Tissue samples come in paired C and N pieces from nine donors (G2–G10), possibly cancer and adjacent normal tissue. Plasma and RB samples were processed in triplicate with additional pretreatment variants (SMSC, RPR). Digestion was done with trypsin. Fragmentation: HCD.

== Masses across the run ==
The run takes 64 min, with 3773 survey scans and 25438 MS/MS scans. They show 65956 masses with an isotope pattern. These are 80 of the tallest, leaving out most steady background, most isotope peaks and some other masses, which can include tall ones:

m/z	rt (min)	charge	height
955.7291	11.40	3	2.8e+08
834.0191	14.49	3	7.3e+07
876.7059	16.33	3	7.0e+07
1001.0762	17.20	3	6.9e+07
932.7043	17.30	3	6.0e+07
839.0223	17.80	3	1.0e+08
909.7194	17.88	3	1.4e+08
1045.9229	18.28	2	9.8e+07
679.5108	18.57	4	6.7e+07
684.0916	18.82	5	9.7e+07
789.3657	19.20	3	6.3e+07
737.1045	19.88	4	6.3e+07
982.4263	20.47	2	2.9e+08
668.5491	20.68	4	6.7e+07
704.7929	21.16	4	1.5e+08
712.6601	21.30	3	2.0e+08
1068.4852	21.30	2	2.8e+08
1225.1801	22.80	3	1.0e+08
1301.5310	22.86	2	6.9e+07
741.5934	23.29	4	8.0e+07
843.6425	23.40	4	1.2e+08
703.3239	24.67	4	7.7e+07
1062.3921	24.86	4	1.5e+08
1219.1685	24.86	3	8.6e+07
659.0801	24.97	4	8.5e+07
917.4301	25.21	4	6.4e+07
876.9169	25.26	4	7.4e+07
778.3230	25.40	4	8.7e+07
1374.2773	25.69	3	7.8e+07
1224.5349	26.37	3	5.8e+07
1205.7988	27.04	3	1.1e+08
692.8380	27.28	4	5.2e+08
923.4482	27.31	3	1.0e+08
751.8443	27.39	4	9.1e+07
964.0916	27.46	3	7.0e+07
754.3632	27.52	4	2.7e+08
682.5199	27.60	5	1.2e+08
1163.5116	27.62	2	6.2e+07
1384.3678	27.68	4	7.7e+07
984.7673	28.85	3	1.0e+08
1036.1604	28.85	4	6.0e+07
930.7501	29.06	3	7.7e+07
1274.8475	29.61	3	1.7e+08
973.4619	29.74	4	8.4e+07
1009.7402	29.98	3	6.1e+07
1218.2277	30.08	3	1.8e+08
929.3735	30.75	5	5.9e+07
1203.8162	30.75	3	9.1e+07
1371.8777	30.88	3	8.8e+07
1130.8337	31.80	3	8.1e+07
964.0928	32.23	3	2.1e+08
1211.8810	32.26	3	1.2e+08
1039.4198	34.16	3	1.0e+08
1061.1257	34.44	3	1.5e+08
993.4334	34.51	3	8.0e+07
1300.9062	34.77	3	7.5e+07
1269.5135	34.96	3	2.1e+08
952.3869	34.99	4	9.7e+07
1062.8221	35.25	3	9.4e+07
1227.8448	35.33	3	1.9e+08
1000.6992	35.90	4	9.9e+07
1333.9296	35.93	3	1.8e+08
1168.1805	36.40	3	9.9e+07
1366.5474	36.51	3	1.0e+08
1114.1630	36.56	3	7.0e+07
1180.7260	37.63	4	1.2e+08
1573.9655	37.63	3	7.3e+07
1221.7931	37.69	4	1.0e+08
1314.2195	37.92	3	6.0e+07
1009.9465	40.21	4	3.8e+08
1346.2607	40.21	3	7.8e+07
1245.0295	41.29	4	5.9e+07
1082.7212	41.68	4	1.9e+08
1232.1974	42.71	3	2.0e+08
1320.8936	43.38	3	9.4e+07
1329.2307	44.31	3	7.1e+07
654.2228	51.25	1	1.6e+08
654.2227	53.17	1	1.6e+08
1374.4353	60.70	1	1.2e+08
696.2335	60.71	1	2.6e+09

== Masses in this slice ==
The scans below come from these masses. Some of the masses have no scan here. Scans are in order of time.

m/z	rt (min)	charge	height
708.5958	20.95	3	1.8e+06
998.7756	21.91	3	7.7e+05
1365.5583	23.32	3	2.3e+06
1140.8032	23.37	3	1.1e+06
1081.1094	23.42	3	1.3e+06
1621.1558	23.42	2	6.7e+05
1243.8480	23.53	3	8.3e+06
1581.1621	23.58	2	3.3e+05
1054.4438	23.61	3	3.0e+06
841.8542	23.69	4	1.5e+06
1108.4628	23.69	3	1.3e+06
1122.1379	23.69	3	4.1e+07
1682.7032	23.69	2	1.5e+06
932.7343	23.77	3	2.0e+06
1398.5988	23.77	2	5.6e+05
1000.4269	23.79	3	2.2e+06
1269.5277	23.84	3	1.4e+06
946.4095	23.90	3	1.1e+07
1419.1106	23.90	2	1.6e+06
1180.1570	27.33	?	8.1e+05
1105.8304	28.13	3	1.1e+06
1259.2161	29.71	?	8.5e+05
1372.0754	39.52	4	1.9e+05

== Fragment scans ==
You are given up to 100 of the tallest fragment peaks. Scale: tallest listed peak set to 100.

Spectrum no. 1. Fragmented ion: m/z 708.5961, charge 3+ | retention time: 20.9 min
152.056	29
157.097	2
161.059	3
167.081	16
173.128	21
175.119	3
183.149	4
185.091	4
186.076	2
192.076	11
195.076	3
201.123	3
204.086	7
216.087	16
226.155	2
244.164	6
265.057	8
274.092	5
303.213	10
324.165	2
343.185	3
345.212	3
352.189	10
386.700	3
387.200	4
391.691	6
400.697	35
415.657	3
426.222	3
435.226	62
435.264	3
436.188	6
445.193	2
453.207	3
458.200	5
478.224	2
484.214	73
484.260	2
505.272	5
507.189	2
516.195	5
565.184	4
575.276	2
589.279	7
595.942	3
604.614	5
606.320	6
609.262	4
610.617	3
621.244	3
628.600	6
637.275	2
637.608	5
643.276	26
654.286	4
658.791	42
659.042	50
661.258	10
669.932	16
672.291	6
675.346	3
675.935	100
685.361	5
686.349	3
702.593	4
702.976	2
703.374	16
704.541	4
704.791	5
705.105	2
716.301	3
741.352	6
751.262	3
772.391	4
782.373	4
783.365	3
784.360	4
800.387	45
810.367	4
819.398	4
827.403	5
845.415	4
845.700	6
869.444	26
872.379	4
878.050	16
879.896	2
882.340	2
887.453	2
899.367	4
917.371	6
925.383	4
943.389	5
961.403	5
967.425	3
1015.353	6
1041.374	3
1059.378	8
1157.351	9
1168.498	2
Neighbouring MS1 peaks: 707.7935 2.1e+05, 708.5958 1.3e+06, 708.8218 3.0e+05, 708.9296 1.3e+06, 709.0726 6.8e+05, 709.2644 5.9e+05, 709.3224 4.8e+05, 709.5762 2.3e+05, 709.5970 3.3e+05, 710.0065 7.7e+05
Ranking:
1. T(ph)S(ph)SKESS(ph)PIPS(ph)PTSDRK - 0.25
2. T(ph)SS(ph)KESS(ph)PIPS(ph)PTSDRK - 0.20
3. TS(ph)S(ph)KESS(ph)PIPS(ph)PTSDRK - 0.10
4. T(ph)S(ph)SKES(ph)SPIPS(ph)PTSDRK - 0.10
5. something else - 0.35
The fragments leave the site open.
Labelled peaks (top candidate): 303.213 = y2, 505.272 = y4, 606.320 = y5, 703.374 = y6, 352.189 = y6^2, 967.425 = y8, 484.214 = y8^2, 589.279 = y10^2, 716.301 = y12^2, 1157.351 = b9, 685.361 = y6-H2O, 686.349 = y6-NH3, 343.185 = y6-H2O^2, 772.391 = y7-H3PO4, 386.700 = y7-H3PO4^2, 869.444 = y8-H3PO4, 435.226 = y8-H3PO4^2, 1059.378 = b9-H3PO4, 675.935 = prec-H3PO4^3, 702.593 = prec-H2O^3

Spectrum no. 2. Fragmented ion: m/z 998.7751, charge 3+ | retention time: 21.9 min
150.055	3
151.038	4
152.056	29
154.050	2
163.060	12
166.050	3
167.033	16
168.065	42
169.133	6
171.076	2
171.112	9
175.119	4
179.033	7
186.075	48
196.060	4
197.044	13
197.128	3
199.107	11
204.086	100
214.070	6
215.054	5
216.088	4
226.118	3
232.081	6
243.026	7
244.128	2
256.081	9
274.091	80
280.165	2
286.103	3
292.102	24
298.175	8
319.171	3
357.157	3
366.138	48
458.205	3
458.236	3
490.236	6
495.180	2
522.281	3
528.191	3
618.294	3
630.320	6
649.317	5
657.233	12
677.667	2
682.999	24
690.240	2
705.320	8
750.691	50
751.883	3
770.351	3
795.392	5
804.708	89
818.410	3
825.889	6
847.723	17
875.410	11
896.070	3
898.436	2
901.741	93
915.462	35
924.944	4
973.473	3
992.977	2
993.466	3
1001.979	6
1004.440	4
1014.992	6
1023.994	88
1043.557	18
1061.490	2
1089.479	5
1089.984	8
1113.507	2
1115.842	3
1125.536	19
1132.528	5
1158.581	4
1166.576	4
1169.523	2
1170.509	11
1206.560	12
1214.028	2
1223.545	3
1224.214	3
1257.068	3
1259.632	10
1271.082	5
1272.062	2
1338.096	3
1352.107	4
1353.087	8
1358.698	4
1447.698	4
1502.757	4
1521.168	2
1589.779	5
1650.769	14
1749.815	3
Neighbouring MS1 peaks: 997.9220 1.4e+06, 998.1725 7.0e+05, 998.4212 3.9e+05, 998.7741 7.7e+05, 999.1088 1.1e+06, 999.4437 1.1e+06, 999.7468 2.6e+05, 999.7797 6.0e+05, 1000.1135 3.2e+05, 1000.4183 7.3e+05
Ranking:
1. TPVC(cam)SGSVTDKPLSQGNSGR + O-linked sugar of composition HexNAc1Hex1NeuAc2 (+947.323 Da) (site open) - 0.90
Labelled peaks: 175.119 = y1, 319.171 = y3, 490.236 = y5, 618.294 = y6, 705.320 = y7, 818.410 = y8, 915.462 = y9, 458.236 = y9^2, 1043.557 = y10, 522.281 = y10^2, 1158.581 = y11, 1259.632 = y12, 630.320 = y12^2, 1358.698 = y13, 1502.757 = y15, 751.883 = y15^2, 1589.779 = y16, 795.392 = y16^2, 1749.815 = y17, 875.410 = y17^2, 924.944 = y18^2, 973.473 = y19^2, 649.317 = y19^3, 199.107 = b2, 298.175 = b3, 458.205 = b4, 1004.440 = b10, 1132.528 = b11, 898.436 = y9-NH3, 280.165 = b3-H2O, 770.351 = b8-H2O, 171.112 = a2, 168.065 = oxonium HexNAc-2H2O, 186.075 = oxonium HexNAc-H2O, 204.086 = oxonium HexNAc, 274.091 = oxonium NeuAc-H2O, 292.102 = oxonium NeuAc, 366.138 = oxonium HexHexNAc, 657.233 = oxonium HexHexNAcNeuAc, 682.999 = Y0^3, 750.691 = Y1^3, 1023.994 = Y0^2, 1125.536 = Y1^2, 169.133 = PV-CO internal, 197.128 = PV internal, 244.128 = DK internal, 357.157 = PVC(cam) internal

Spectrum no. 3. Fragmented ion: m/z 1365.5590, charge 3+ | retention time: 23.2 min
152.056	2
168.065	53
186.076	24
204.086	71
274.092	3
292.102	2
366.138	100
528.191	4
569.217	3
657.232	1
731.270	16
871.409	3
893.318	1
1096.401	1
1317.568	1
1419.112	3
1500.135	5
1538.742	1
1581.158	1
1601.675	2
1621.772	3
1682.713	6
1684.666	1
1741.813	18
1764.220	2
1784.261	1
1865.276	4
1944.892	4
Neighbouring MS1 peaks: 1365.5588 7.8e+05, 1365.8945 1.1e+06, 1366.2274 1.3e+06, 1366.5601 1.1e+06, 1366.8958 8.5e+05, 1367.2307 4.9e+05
Ranking: unassigned

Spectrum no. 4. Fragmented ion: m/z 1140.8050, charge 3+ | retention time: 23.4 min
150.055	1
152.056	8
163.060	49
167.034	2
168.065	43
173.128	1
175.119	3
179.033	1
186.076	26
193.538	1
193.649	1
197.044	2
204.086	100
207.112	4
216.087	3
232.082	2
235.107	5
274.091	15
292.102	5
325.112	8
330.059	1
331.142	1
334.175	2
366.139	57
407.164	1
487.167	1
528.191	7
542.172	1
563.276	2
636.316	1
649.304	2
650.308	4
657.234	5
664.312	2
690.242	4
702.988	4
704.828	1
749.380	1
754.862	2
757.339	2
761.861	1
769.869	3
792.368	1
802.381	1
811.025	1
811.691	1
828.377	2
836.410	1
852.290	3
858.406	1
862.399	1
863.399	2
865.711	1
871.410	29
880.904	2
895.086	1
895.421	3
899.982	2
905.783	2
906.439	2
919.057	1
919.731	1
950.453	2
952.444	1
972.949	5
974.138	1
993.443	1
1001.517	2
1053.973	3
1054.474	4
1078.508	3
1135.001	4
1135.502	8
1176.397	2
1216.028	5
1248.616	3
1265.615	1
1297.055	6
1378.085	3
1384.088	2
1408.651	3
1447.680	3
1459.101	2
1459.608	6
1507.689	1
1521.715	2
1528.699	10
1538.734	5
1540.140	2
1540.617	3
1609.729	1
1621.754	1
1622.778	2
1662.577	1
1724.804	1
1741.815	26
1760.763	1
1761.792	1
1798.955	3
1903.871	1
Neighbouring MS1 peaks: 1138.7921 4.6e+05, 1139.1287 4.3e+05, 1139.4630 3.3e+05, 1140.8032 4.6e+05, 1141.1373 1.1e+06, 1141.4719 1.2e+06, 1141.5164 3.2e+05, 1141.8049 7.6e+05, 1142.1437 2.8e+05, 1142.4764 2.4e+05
Ranking:
1. AYVC(cam)GIQNSVSANR, glycosylated (about 1882 Da of glycan, composition uncertain) - 0.90
Labelled peaks: 175.119 = y1, 235.107 = b2, 334.175 = b3, 664.312 = b6, 792.368 = b7, 993.443 = b9, 858.406 = y8-NH3, 207.112 = a2, 636.316 = a6, 168.065 = oxonium HexNAc-2H2O, 186.076 = oxonium HexNAc-H2O, 204.086 = oxonium HexNAc, 274.091 = oxonium NeuAc-H2O, 292.102 = oxonium NeuAc, 366.139 = oxonium HexHexNAc, 528.191 = oxonium Hex2HexNAc, 657.234 = oxonium HexHexNAcNeuAc, 702.988 = Y3^3, 769.869 = Y0^2, 811.025 = Y5^3, 871.410 = Y1^2, 972.949 = Y2^2, 1053.973 = Y3^2, 1135.001 = Y4^2, 1216.028 = Y5^2, 1538.734 = Y0, 1741.815 = Y1, 331.142 = C(cam)GI internal, 1054.474 = Y3^2 iso1, 1135.502 = Y4^2 iso1

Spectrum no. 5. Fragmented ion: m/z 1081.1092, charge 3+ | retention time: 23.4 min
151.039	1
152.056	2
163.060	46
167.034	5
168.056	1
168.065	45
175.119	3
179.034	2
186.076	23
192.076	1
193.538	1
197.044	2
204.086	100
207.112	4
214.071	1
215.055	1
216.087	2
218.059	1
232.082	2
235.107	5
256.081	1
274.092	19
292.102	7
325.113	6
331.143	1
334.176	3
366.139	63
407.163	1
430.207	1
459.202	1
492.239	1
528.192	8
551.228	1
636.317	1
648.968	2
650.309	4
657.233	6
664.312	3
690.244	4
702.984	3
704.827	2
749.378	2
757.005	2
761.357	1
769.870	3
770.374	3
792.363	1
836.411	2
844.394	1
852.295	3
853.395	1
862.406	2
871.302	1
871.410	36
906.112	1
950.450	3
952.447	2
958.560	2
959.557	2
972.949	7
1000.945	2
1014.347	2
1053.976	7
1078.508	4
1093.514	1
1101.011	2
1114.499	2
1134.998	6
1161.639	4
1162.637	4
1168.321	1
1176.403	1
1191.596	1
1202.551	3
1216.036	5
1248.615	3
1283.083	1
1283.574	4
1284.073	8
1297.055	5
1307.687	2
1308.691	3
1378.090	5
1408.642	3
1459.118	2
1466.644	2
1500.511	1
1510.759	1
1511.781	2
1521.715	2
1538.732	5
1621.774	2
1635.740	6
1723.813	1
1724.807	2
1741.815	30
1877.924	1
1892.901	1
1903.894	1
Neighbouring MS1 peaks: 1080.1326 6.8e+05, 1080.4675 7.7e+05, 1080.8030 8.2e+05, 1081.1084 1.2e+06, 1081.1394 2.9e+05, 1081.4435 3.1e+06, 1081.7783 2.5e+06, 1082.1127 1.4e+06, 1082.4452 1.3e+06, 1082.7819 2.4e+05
Ranking:
1. AYVC(cam)GIQNSVSANR, glycosylated (about 1703 Da of glycan, composition uncertain) - 0.90
Labelled peaks: 175.119 = y1, 235.107 = b2, 334.176 = b3, 551.228 = b5, 664.312 = b6, 792.363 = b7, 430.207 = y4-NH3, 207.112 = a2, 636.317 = a6, 168.065 = oxonium HexNAc-2H2O, 186.076 = oxonium HexNAc-H2O, 204.086 = oxonium HexNAc, 366.139 = oxonium HexHexNAc, 528.192 = oxonium Hex2HexNAc, 648.968 = Y2^3, 702.984 = Y3^3, 757.005 = Y4^3, 769.870 = Y0^2, 871.410 = Y1^2, 972.949 = Y2^2, 1053.976 = Y3^2, 1134.998 = Y4^2, 1216.036 = Y5^2, 1538.732 = Y0, 1741.815 = Y1, 218.059 = C(cam)G internal, 331.143 = C(cam)GI internal, 459.202 = C(cam)GIQ internal, 770.374 = Y0^2 iso1

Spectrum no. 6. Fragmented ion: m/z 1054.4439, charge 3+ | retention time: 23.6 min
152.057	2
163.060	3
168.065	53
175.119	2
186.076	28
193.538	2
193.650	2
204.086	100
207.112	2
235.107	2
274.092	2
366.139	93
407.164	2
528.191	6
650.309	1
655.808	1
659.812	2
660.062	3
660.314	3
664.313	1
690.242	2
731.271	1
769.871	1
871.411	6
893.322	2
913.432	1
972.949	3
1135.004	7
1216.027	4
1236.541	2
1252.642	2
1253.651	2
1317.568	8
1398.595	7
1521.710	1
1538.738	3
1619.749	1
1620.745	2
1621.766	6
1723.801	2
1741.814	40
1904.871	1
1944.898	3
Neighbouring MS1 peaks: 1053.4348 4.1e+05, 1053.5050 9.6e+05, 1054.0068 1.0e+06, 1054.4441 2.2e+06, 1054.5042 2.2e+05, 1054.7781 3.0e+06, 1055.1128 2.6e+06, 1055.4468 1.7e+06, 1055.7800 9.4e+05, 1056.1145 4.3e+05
Ranking:
1. AYVC(cam)GIQNSVSAN(HexNAc4Hex5)R - 0.90
Labelled peaks: 175.119 = y1, 235.107 = b2, 664.313 = b6, 207.112 = a2, 168.065 = oxonium HexNAc-2H2O, 186.076 = oxonium HexNAc-H2O, 204.086 = oxonium HexNAc, 366.139 = oxonium HexHexNAc, 528.191 = oxonium Hex2HexNAc, 769.871 = Y0^2, 871.411 = Y1^2, 972.949 = Y2^2, 1135.004 = Y4^2, 1216.027 = Y5^2, 1538.738 = Y0, 1741.814 = Y1, 1944.898 = Y2

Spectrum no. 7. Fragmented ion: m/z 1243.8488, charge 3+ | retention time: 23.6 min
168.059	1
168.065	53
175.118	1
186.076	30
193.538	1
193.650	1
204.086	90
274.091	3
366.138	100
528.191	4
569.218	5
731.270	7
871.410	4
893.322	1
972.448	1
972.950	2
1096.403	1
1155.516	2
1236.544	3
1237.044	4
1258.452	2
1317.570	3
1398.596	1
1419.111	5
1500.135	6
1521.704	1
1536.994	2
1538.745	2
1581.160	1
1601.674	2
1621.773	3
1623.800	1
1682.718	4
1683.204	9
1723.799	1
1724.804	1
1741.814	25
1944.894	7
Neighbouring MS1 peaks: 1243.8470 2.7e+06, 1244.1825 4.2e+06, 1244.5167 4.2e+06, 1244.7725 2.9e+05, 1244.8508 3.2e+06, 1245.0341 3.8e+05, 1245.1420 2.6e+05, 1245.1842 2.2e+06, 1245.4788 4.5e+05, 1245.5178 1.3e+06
Ranking: unknown

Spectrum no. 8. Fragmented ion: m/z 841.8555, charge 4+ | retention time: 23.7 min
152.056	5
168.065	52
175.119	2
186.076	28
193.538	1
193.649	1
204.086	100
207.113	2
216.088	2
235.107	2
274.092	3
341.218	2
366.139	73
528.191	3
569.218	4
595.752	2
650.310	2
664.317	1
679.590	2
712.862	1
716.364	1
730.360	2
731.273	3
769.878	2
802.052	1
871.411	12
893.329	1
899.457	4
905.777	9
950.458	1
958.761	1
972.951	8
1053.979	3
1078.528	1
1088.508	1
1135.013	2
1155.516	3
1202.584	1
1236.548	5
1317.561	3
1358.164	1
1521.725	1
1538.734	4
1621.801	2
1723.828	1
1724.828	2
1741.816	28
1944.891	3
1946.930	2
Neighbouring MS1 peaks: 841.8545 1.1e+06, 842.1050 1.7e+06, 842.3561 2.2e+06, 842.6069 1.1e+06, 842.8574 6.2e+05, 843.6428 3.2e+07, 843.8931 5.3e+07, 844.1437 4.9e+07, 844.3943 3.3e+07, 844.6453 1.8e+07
Ranking:
1. AYVC(cam)GIQNSVSAN(HexNAc5Hex5)R - 0.90
Labelled peaks: 175.119 = y1, 235.107 = b2, 664.317 = b6, 730.360 = y7-NH3, 207.113 = a2, 168.065 = oxonium HexNAc-2H2O, 186.076 = oxonium HexNAc-H2O, 204.086 = oxonium HexNAc, 366.139 = oxonium HexHexNAc, 528.191 = oxonium Hex2HexNAc, 769.878 = Y0^2, 871.411 = Y1^2, 972.951 = Y2^2, 1053.979 = Y3^2, 1135.013 = Y4^2, 1538.734 = Y0, 1741.816 = Y1, 1944.891 = Y2

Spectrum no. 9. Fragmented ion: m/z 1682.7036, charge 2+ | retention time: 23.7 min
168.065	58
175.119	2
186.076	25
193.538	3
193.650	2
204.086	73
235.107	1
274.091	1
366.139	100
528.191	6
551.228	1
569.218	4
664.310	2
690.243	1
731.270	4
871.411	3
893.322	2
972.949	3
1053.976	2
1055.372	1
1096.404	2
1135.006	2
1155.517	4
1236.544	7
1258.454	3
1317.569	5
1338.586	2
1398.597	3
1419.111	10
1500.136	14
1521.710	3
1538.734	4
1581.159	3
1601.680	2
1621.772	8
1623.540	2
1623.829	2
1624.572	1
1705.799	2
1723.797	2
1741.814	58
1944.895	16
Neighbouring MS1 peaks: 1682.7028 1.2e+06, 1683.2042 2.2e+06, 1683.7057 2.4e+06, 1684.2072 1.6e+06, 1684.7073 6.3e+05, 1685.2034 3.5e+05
Ranking:
1. AYVC(cam)GIQNSVSAN(HexNAc5Hex5)R - 0.90
Labelled peaks: 175.119 = y1, 235.107 = b2, 551.228 = b5, 664.310 = b6, 168.065 = oxonium HexNAc-2H2O, 186.076 = oxonium HexNAc-H2O, 204.086 = oxonium HexNAc, 366.139 = oxonium HexHexNAc, 528.191 = oxonium Hex2HexNAc, 871.411 = Y1^2, 972.949 = Y2^2, 1053.976 = Y3^2, 1135.006 = Y4^2, 1538.734 = Y0, 1741.814 = Y1, 1944.895 = Y2

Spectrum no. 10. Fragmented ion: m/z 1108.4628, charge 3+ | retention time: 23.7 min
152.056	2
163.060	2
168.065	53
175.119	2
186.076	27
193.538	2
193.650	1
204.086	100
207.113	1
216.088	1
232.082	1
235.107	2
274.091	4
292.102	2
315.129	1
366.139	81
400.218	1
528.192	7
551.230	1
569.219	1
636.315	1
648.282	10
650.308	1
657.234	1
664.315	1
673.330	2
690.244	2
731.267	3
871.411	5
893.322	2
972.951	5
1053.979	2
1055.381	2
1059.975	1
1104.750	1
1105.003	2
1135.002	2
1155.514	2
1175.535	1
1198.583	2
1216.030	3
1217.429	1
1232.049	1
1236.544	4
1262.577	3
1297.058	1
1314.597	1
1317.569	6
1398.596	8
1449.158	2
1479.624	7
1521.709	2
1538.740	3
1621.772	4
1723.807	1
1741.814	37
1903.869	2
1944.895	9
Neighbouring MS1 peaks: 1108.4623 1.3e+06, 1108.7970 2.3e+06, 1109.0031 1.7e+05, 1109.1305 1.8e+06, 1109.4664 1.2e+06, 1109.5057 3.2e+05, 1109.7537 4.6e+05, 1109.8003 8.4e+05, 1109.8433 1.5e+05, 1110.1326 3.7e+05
Ranking:
1. AYVC(cam)GIQNSVSANR with an N-glycan of about 1785 Da, composition not settled - 0.90
Labelled peaks: 175.119 = y1, 235.107 = b2, 551.230 = b5, 664.315 = b6, 207.113 = a2, 636.315 = a6, 168.065 = oxonium HexNAc-2H2O, 186.076 = oxonium HexNAc-H2O, 204.086 = oxonium HexNAc, 366.139 = oxonium HexHexNAc, 528.192 = oxonium Hex2HexNAc, 871.411 = Y1^2, 972.951 = Y2^2, 1053.979 = Y3^2, 1135.002 = Y4^2, 1216.030 = Y5^2, 1538.740 = Y0, 1741.814 = Y1, 1944.895 = Y2

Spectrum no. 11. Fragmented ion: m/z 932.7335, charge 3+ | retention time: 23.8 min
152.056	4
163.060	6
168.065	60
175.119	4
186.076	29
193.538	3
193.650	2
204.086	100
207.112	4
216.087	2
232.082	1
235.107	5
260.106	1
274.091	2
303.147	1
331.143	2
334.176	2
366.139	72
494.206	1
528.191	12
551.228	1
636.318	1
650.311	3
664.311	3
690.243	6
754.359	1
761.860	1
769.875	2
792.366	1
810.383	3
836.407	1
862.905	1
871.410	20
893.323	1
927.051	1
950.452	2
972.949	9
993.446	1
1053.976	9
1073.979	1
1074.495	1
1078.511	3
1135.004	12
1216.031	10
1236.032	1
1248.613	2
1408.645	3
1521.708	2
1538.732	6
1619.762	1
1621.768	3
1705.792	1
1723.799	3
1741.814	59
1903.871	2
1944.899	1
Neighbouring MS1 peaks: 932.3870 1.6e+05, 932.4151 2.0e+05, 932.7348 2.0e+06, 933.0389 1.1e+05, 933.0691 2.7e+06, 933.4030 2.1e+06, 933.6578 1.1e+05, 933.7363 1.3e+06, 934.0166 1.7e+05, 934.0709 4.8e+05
Ranking:
1. AYVC(cam)GIQNSVSAN(HexNAc3Hex4)R - 0.90
Labelled peaks: 175.119 = y1, 235.107 = b2, 334.176 = b3, 494.206 = b4, 551.228 = b5, 664.311 = b6, 792.366 = b7, 993.446 = b9, 1074.495 = b10-H2O, 207.112 = a2, 636.318 = a6, 168.065 = oxonium HexNAc-2H2O, 186.076 = oxonium HexNAc-H2O, 204.086 = oxonium HexNAc, 366.139 = oxonium HexHexNAc, 528.191 = oxonium Hex2HexNAc, 769.875 = Y0^2, 871.410 = Y1^2, 972.949 = Y2^2, 1053.976 = Y3^2, 1135.004 = Y4^2, 1216.031 = Y5^2, 1538.732 = Y0, 1741.814 = Y1, 1944.899 = Y2, 260.106 = VC(cam) internal, 331.143 = C(cam)GI internal

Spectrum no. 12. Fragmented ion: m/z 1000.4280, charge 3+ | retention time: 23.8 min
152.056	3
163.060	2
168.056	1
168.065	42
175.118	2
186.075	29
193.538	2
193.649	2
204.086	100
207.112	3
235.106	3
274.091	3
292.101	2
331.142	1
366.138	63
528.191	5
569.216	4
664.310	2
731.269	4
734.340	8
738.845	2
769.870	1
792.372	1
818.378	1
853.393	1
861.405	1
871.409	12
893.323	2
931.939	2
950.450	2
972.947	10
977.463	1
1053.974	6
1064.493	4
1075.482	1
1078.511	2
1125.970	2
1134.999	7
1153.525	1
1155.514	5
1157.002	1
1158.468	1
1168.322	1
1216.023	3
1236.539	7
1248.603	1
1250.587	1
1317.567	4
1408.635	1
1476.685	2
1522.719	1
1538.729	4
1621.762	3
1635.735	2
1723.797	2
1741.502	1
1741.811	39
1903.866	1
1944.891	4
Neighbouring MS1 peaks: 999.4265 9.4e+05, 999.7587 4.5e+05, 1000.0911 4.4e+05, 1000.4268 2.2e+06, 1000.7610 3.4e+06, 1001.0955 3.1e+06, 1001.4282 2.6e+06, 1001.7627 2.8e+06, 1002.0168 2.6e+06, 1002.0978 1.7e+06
Ranking:
1. AYVC(cam)GIQNSVSANR, glycosylated (about 1461 Da of glycan, composition uncertain) - 0.90
Labelled peaks: 175.118 = y1, 734.340 = y13^2, 235.106 = b2, 664.310 = b6, 792.372 = b7, 1250.587 = b12, 1075.482 = b10-NH3, 207.112 = a2, 168.065 = oxonium HexNAc-2H2O, 186.075 = oxonium HexNAc-H2O, 204.086 = oxonium HexNAc, 366.138 = oxonium HexHexNAc, 528.191 = oxonium Hex2HexNAc, 769.870 = Y0^2, 871.409 = Y1^2, 972.947 = Y2^2, 1053.974 = Y3^2, 1134.999 = Y4^2, 1216.023 = Y5^2, 1538.729 = Y0, 1741.811 = Y1, 1944.891 = Y2, 331.142 = C(cam)GI internal

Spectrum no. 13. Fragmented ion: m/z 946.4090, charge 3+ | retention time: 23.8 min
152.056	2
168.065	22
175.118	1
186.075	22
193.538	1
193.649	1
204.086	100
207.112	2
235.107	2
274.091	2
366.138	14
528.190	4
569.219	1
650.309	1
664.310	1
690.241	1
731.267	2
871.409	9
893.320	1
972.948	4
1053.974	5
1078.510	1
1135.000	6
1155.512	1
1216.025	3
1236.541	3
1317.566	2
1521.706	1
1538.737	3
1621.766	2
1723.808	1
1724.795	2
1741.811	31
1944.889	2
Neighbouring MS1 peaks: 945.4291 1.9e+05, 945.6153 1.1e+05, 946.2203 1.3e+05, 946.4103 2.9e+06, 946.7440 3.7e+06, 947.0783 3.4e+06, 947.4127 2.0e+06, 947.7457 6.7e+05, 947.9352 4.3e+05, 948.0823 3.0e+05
Ranking:
1. AYVC(cam)GIQNSVSAN(HexNAc4Hex3)R - 0.90
Labelled peaks: 175.118 = y1, 235.107 = b2, 664.310 = b6, 207.112 = a2, 168.065 = oxonium HexNAc-2H2O, 186.075 = oxonium HexNAc-H2O, 204.086 = oxonium HexNAc, 366.138 = oxonium HexHexNAc, 528.190 = oxonium Hex2HexNAc, 871.409 = Y1^2, 972.948 = Y2^2, 1053.974 = Y3^2, 1135.000 = Y4^2, 1216.025 = Y5^2, 1538.737 = Y0, 1741.811 = Y1, 1944.889 = Y2

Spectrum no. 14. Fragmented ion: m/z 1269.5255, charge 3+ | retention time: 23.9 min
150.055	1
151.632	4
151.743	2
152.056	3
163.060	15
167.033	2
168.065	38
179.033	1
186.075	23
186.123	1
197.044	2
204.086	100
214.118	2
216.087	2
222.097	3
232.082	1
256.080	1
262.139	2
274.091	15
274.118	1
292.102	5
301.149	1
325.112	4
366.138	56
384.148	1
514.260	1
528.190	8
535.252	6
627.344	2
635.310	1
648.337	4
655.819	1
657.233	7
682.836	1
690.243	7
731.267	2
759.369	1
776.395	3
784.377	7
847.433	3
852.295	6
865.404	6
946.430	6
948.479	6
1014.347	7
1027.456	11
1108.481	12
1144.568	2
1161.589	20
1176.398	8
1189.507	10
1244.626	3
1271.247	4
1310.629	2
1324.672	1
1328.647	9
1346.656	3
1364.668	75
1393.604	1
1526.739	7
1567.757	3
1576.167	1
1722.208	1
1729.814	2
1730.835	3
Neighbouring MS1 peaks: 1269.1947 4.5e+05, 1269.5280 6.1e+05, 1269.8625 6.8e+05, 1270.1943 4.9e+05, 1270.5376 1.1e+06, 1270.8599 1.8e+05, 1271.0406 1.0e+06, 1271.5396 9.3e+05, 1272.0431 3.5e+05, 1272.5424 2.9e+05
Ranking:
1. N(HexNAc6Hex7NeuAc1)VTAQIC(cam)IDK picked at isotope +1 - 0.90
Labelled peaks: 262.139 = y2, 535.252 = y4, 648.337 = y5, 776.395 = y6, 847.433 = y7, 948.479 = y8, 214.118 = b2, 514.260 = b5, 627.344 = b6, 759.369 = y6-NH3, 186.123 = a2, 168.065 = oxonium HexNAc-2H2O, 186.075 = oxonium HexNAc-H2O, 204.086 = oxonium HexNAc, 274.091 = oxonium NeuAc-H2O, 292.102 = oxonium NeuAc, 366.138 = oxonium HexHexNAc, 528.190 = oxonium Hex2HexNAc, 657.233 = oxonium HexHexNAcNeuAc, 682.836 = Y1^2, 784.377 = Y2^2, 865.404 = Y3^2, 946.430 = Y4^2, 1027.456 = Y5^2, 1161.589 = Y0, 1364.668 = Y1, 1567.757 = Y2, 1729.814 = Y3, 301.149 = TAQ internal

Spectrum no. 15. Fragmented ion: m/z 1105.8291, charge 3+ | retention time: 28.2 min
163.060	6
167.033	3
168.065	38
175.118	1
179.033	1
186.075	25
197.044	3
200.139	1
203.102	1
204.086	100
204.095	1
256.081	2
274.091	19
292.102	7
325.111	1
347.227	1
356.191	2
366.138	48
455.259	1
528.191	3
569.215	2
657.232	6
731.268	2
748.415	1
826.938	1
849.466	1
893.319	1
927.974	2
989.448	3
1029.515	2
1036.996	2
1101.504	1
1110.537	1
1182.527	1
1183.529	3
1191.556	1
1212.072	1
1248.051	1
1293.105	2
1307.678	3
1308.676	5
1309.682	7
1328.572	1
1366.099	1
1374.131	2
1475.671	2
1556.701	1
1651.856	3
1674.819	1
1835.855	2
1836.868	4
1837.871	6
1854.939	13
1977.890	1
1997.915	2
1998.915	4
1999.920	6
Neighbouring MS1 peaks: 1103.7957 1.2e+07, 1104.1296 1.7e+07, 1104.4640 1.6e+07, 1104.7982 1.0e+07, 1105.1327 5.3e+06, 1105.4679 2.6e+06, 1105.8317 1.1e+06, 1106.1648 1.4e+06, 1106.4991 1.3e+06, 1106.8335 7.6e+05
Ranking:
1. NLQVYNATSNSLTVK with an N-glycan of about 1664 Da, composition not settled - 0.90
Labelled peaks: 347.227 = y3, 748.415 = y7, 849.466 = y8, 356.191 = b3, 455.259 = b4, 200.139 = a2, 168.065 = oxonium HexNAc-2H2O, 186.075 = oxonium HexNAc-H2O, 204.086 = oxonium HexNAc, 366.138 = oxonium HexHexNAc, 528.191 = oxonium Hex2HexNAc, 927.974 = Y1^2, 1029.515 = Y2^2, 1110.537 = Y3^2, 1191.556 = Y4^2, 1651.856 = Y0, 1854.939 = Y1

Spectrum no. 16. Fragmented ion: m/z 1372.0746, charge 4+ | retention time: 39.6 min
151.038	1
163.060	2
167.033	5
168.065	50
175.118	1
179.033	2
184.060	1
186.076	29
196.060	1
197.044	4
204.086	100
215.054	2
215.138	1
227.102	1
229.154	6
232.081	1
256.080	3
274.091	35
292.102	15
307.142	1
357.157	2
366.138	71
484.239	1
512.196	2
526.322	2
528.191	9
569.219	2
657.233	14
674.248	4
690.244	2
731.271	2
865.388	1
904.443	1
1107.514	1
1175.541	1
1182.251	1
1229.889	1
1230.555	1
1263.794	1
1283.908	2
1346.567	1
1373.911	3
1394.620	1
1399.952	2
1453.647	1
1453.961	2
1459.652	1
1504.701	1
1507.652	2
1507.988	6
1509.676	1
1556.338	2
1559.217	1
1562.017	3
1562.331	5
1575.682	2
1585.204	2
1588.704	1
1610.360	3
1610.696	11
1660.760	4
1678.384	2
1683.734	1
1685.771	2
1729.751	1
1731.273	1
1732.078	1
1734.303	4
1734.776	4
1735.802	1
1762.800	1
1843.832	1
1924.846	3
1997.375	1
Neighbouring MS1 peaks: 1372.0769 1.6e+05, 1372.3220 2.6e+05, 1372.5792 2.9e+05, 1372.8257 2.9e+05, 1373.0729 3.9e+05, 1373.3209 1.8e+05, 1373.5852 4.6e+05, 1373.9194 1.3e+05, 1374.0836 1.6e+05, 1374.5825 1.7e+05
Ranking: no peptide assigned

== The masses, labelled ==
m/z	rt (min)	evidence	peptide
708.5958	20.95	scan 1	T(ph)S(ph)SKESS(ph)PIPS(ph)PTSDRK (only a guess)
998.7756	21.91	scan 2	TPVC(cam)SGSVTDKPLSQGNSGR with O-linked sugar of composition HexNAc1Hex1NeuAc2 (+947.323 Da) (unlocalised)
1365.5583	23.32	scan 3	unassigned
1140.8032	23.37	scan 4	AYVC(cam)GIQNSVSANR carrying about 1882 Da of N-glycan of unsettled composition
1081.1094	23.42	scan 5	AYVC(cam)GIQNSVSANR with an N-glycan of about 1703 Da, composition not settled
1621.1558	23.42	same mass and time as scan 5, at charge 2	AYVC(cam)GIQNSVSANR carrying about 1703 Da of N-glycan of unsettled composition
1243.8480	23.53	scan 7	unassigned
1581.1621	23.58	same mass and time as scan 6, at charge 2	AYVC(cam)GIQNSVSAN(HexNAc4Hex5)R
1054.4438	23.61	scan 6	AYVC(cam)GIQNSVSAN(HexNAc4Hex5)R
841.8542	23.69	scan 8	AYVC(cam)GIQNSVSAN(HexNAc5Hex5)R
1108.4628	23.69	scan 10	AYVC(cam)GIQNSVSANR carrying about 1785 Da of N-glycan of unsettled composition
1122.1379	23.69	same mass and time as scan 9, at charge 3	AYVC(cam)GIQNSVSAN(HexNAc5Hex5)R
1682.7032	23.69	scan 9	AYVC(cam)GIQNSVSAN(HexNAc5Hex5)R
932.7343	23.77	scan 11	AYVC(cam)GIQNSVSAN(HexNAc3Hex4)R
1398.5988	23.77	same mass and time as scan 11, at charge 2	AYVC(cam)GIQNSVSAN(HexNAc3Hex4)R
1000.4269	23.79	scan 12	AYVC(cam)GIQNSVSANR with an N-glycan of about 1461 Da, composition not settled
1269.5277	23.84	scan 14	N(HexNAc6Hex7NeuAc1)VTAQIC(cam)IDK picked at isotope +1
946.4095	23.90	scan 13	AYVC(cam)GIQNSVSAN(HexNAc4Hex3)R
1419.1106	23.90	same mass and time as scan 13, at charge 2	AYVC(cam)GIQNSVSAN(HexNAc4Hex3)R
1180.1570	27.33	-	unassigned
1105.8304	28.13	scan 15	NLQVYNATSNSLTVK, glycosylated (about 1664 Da of glycan, composition uncertain)
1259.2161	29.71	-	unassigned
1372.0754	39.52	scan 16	unassigned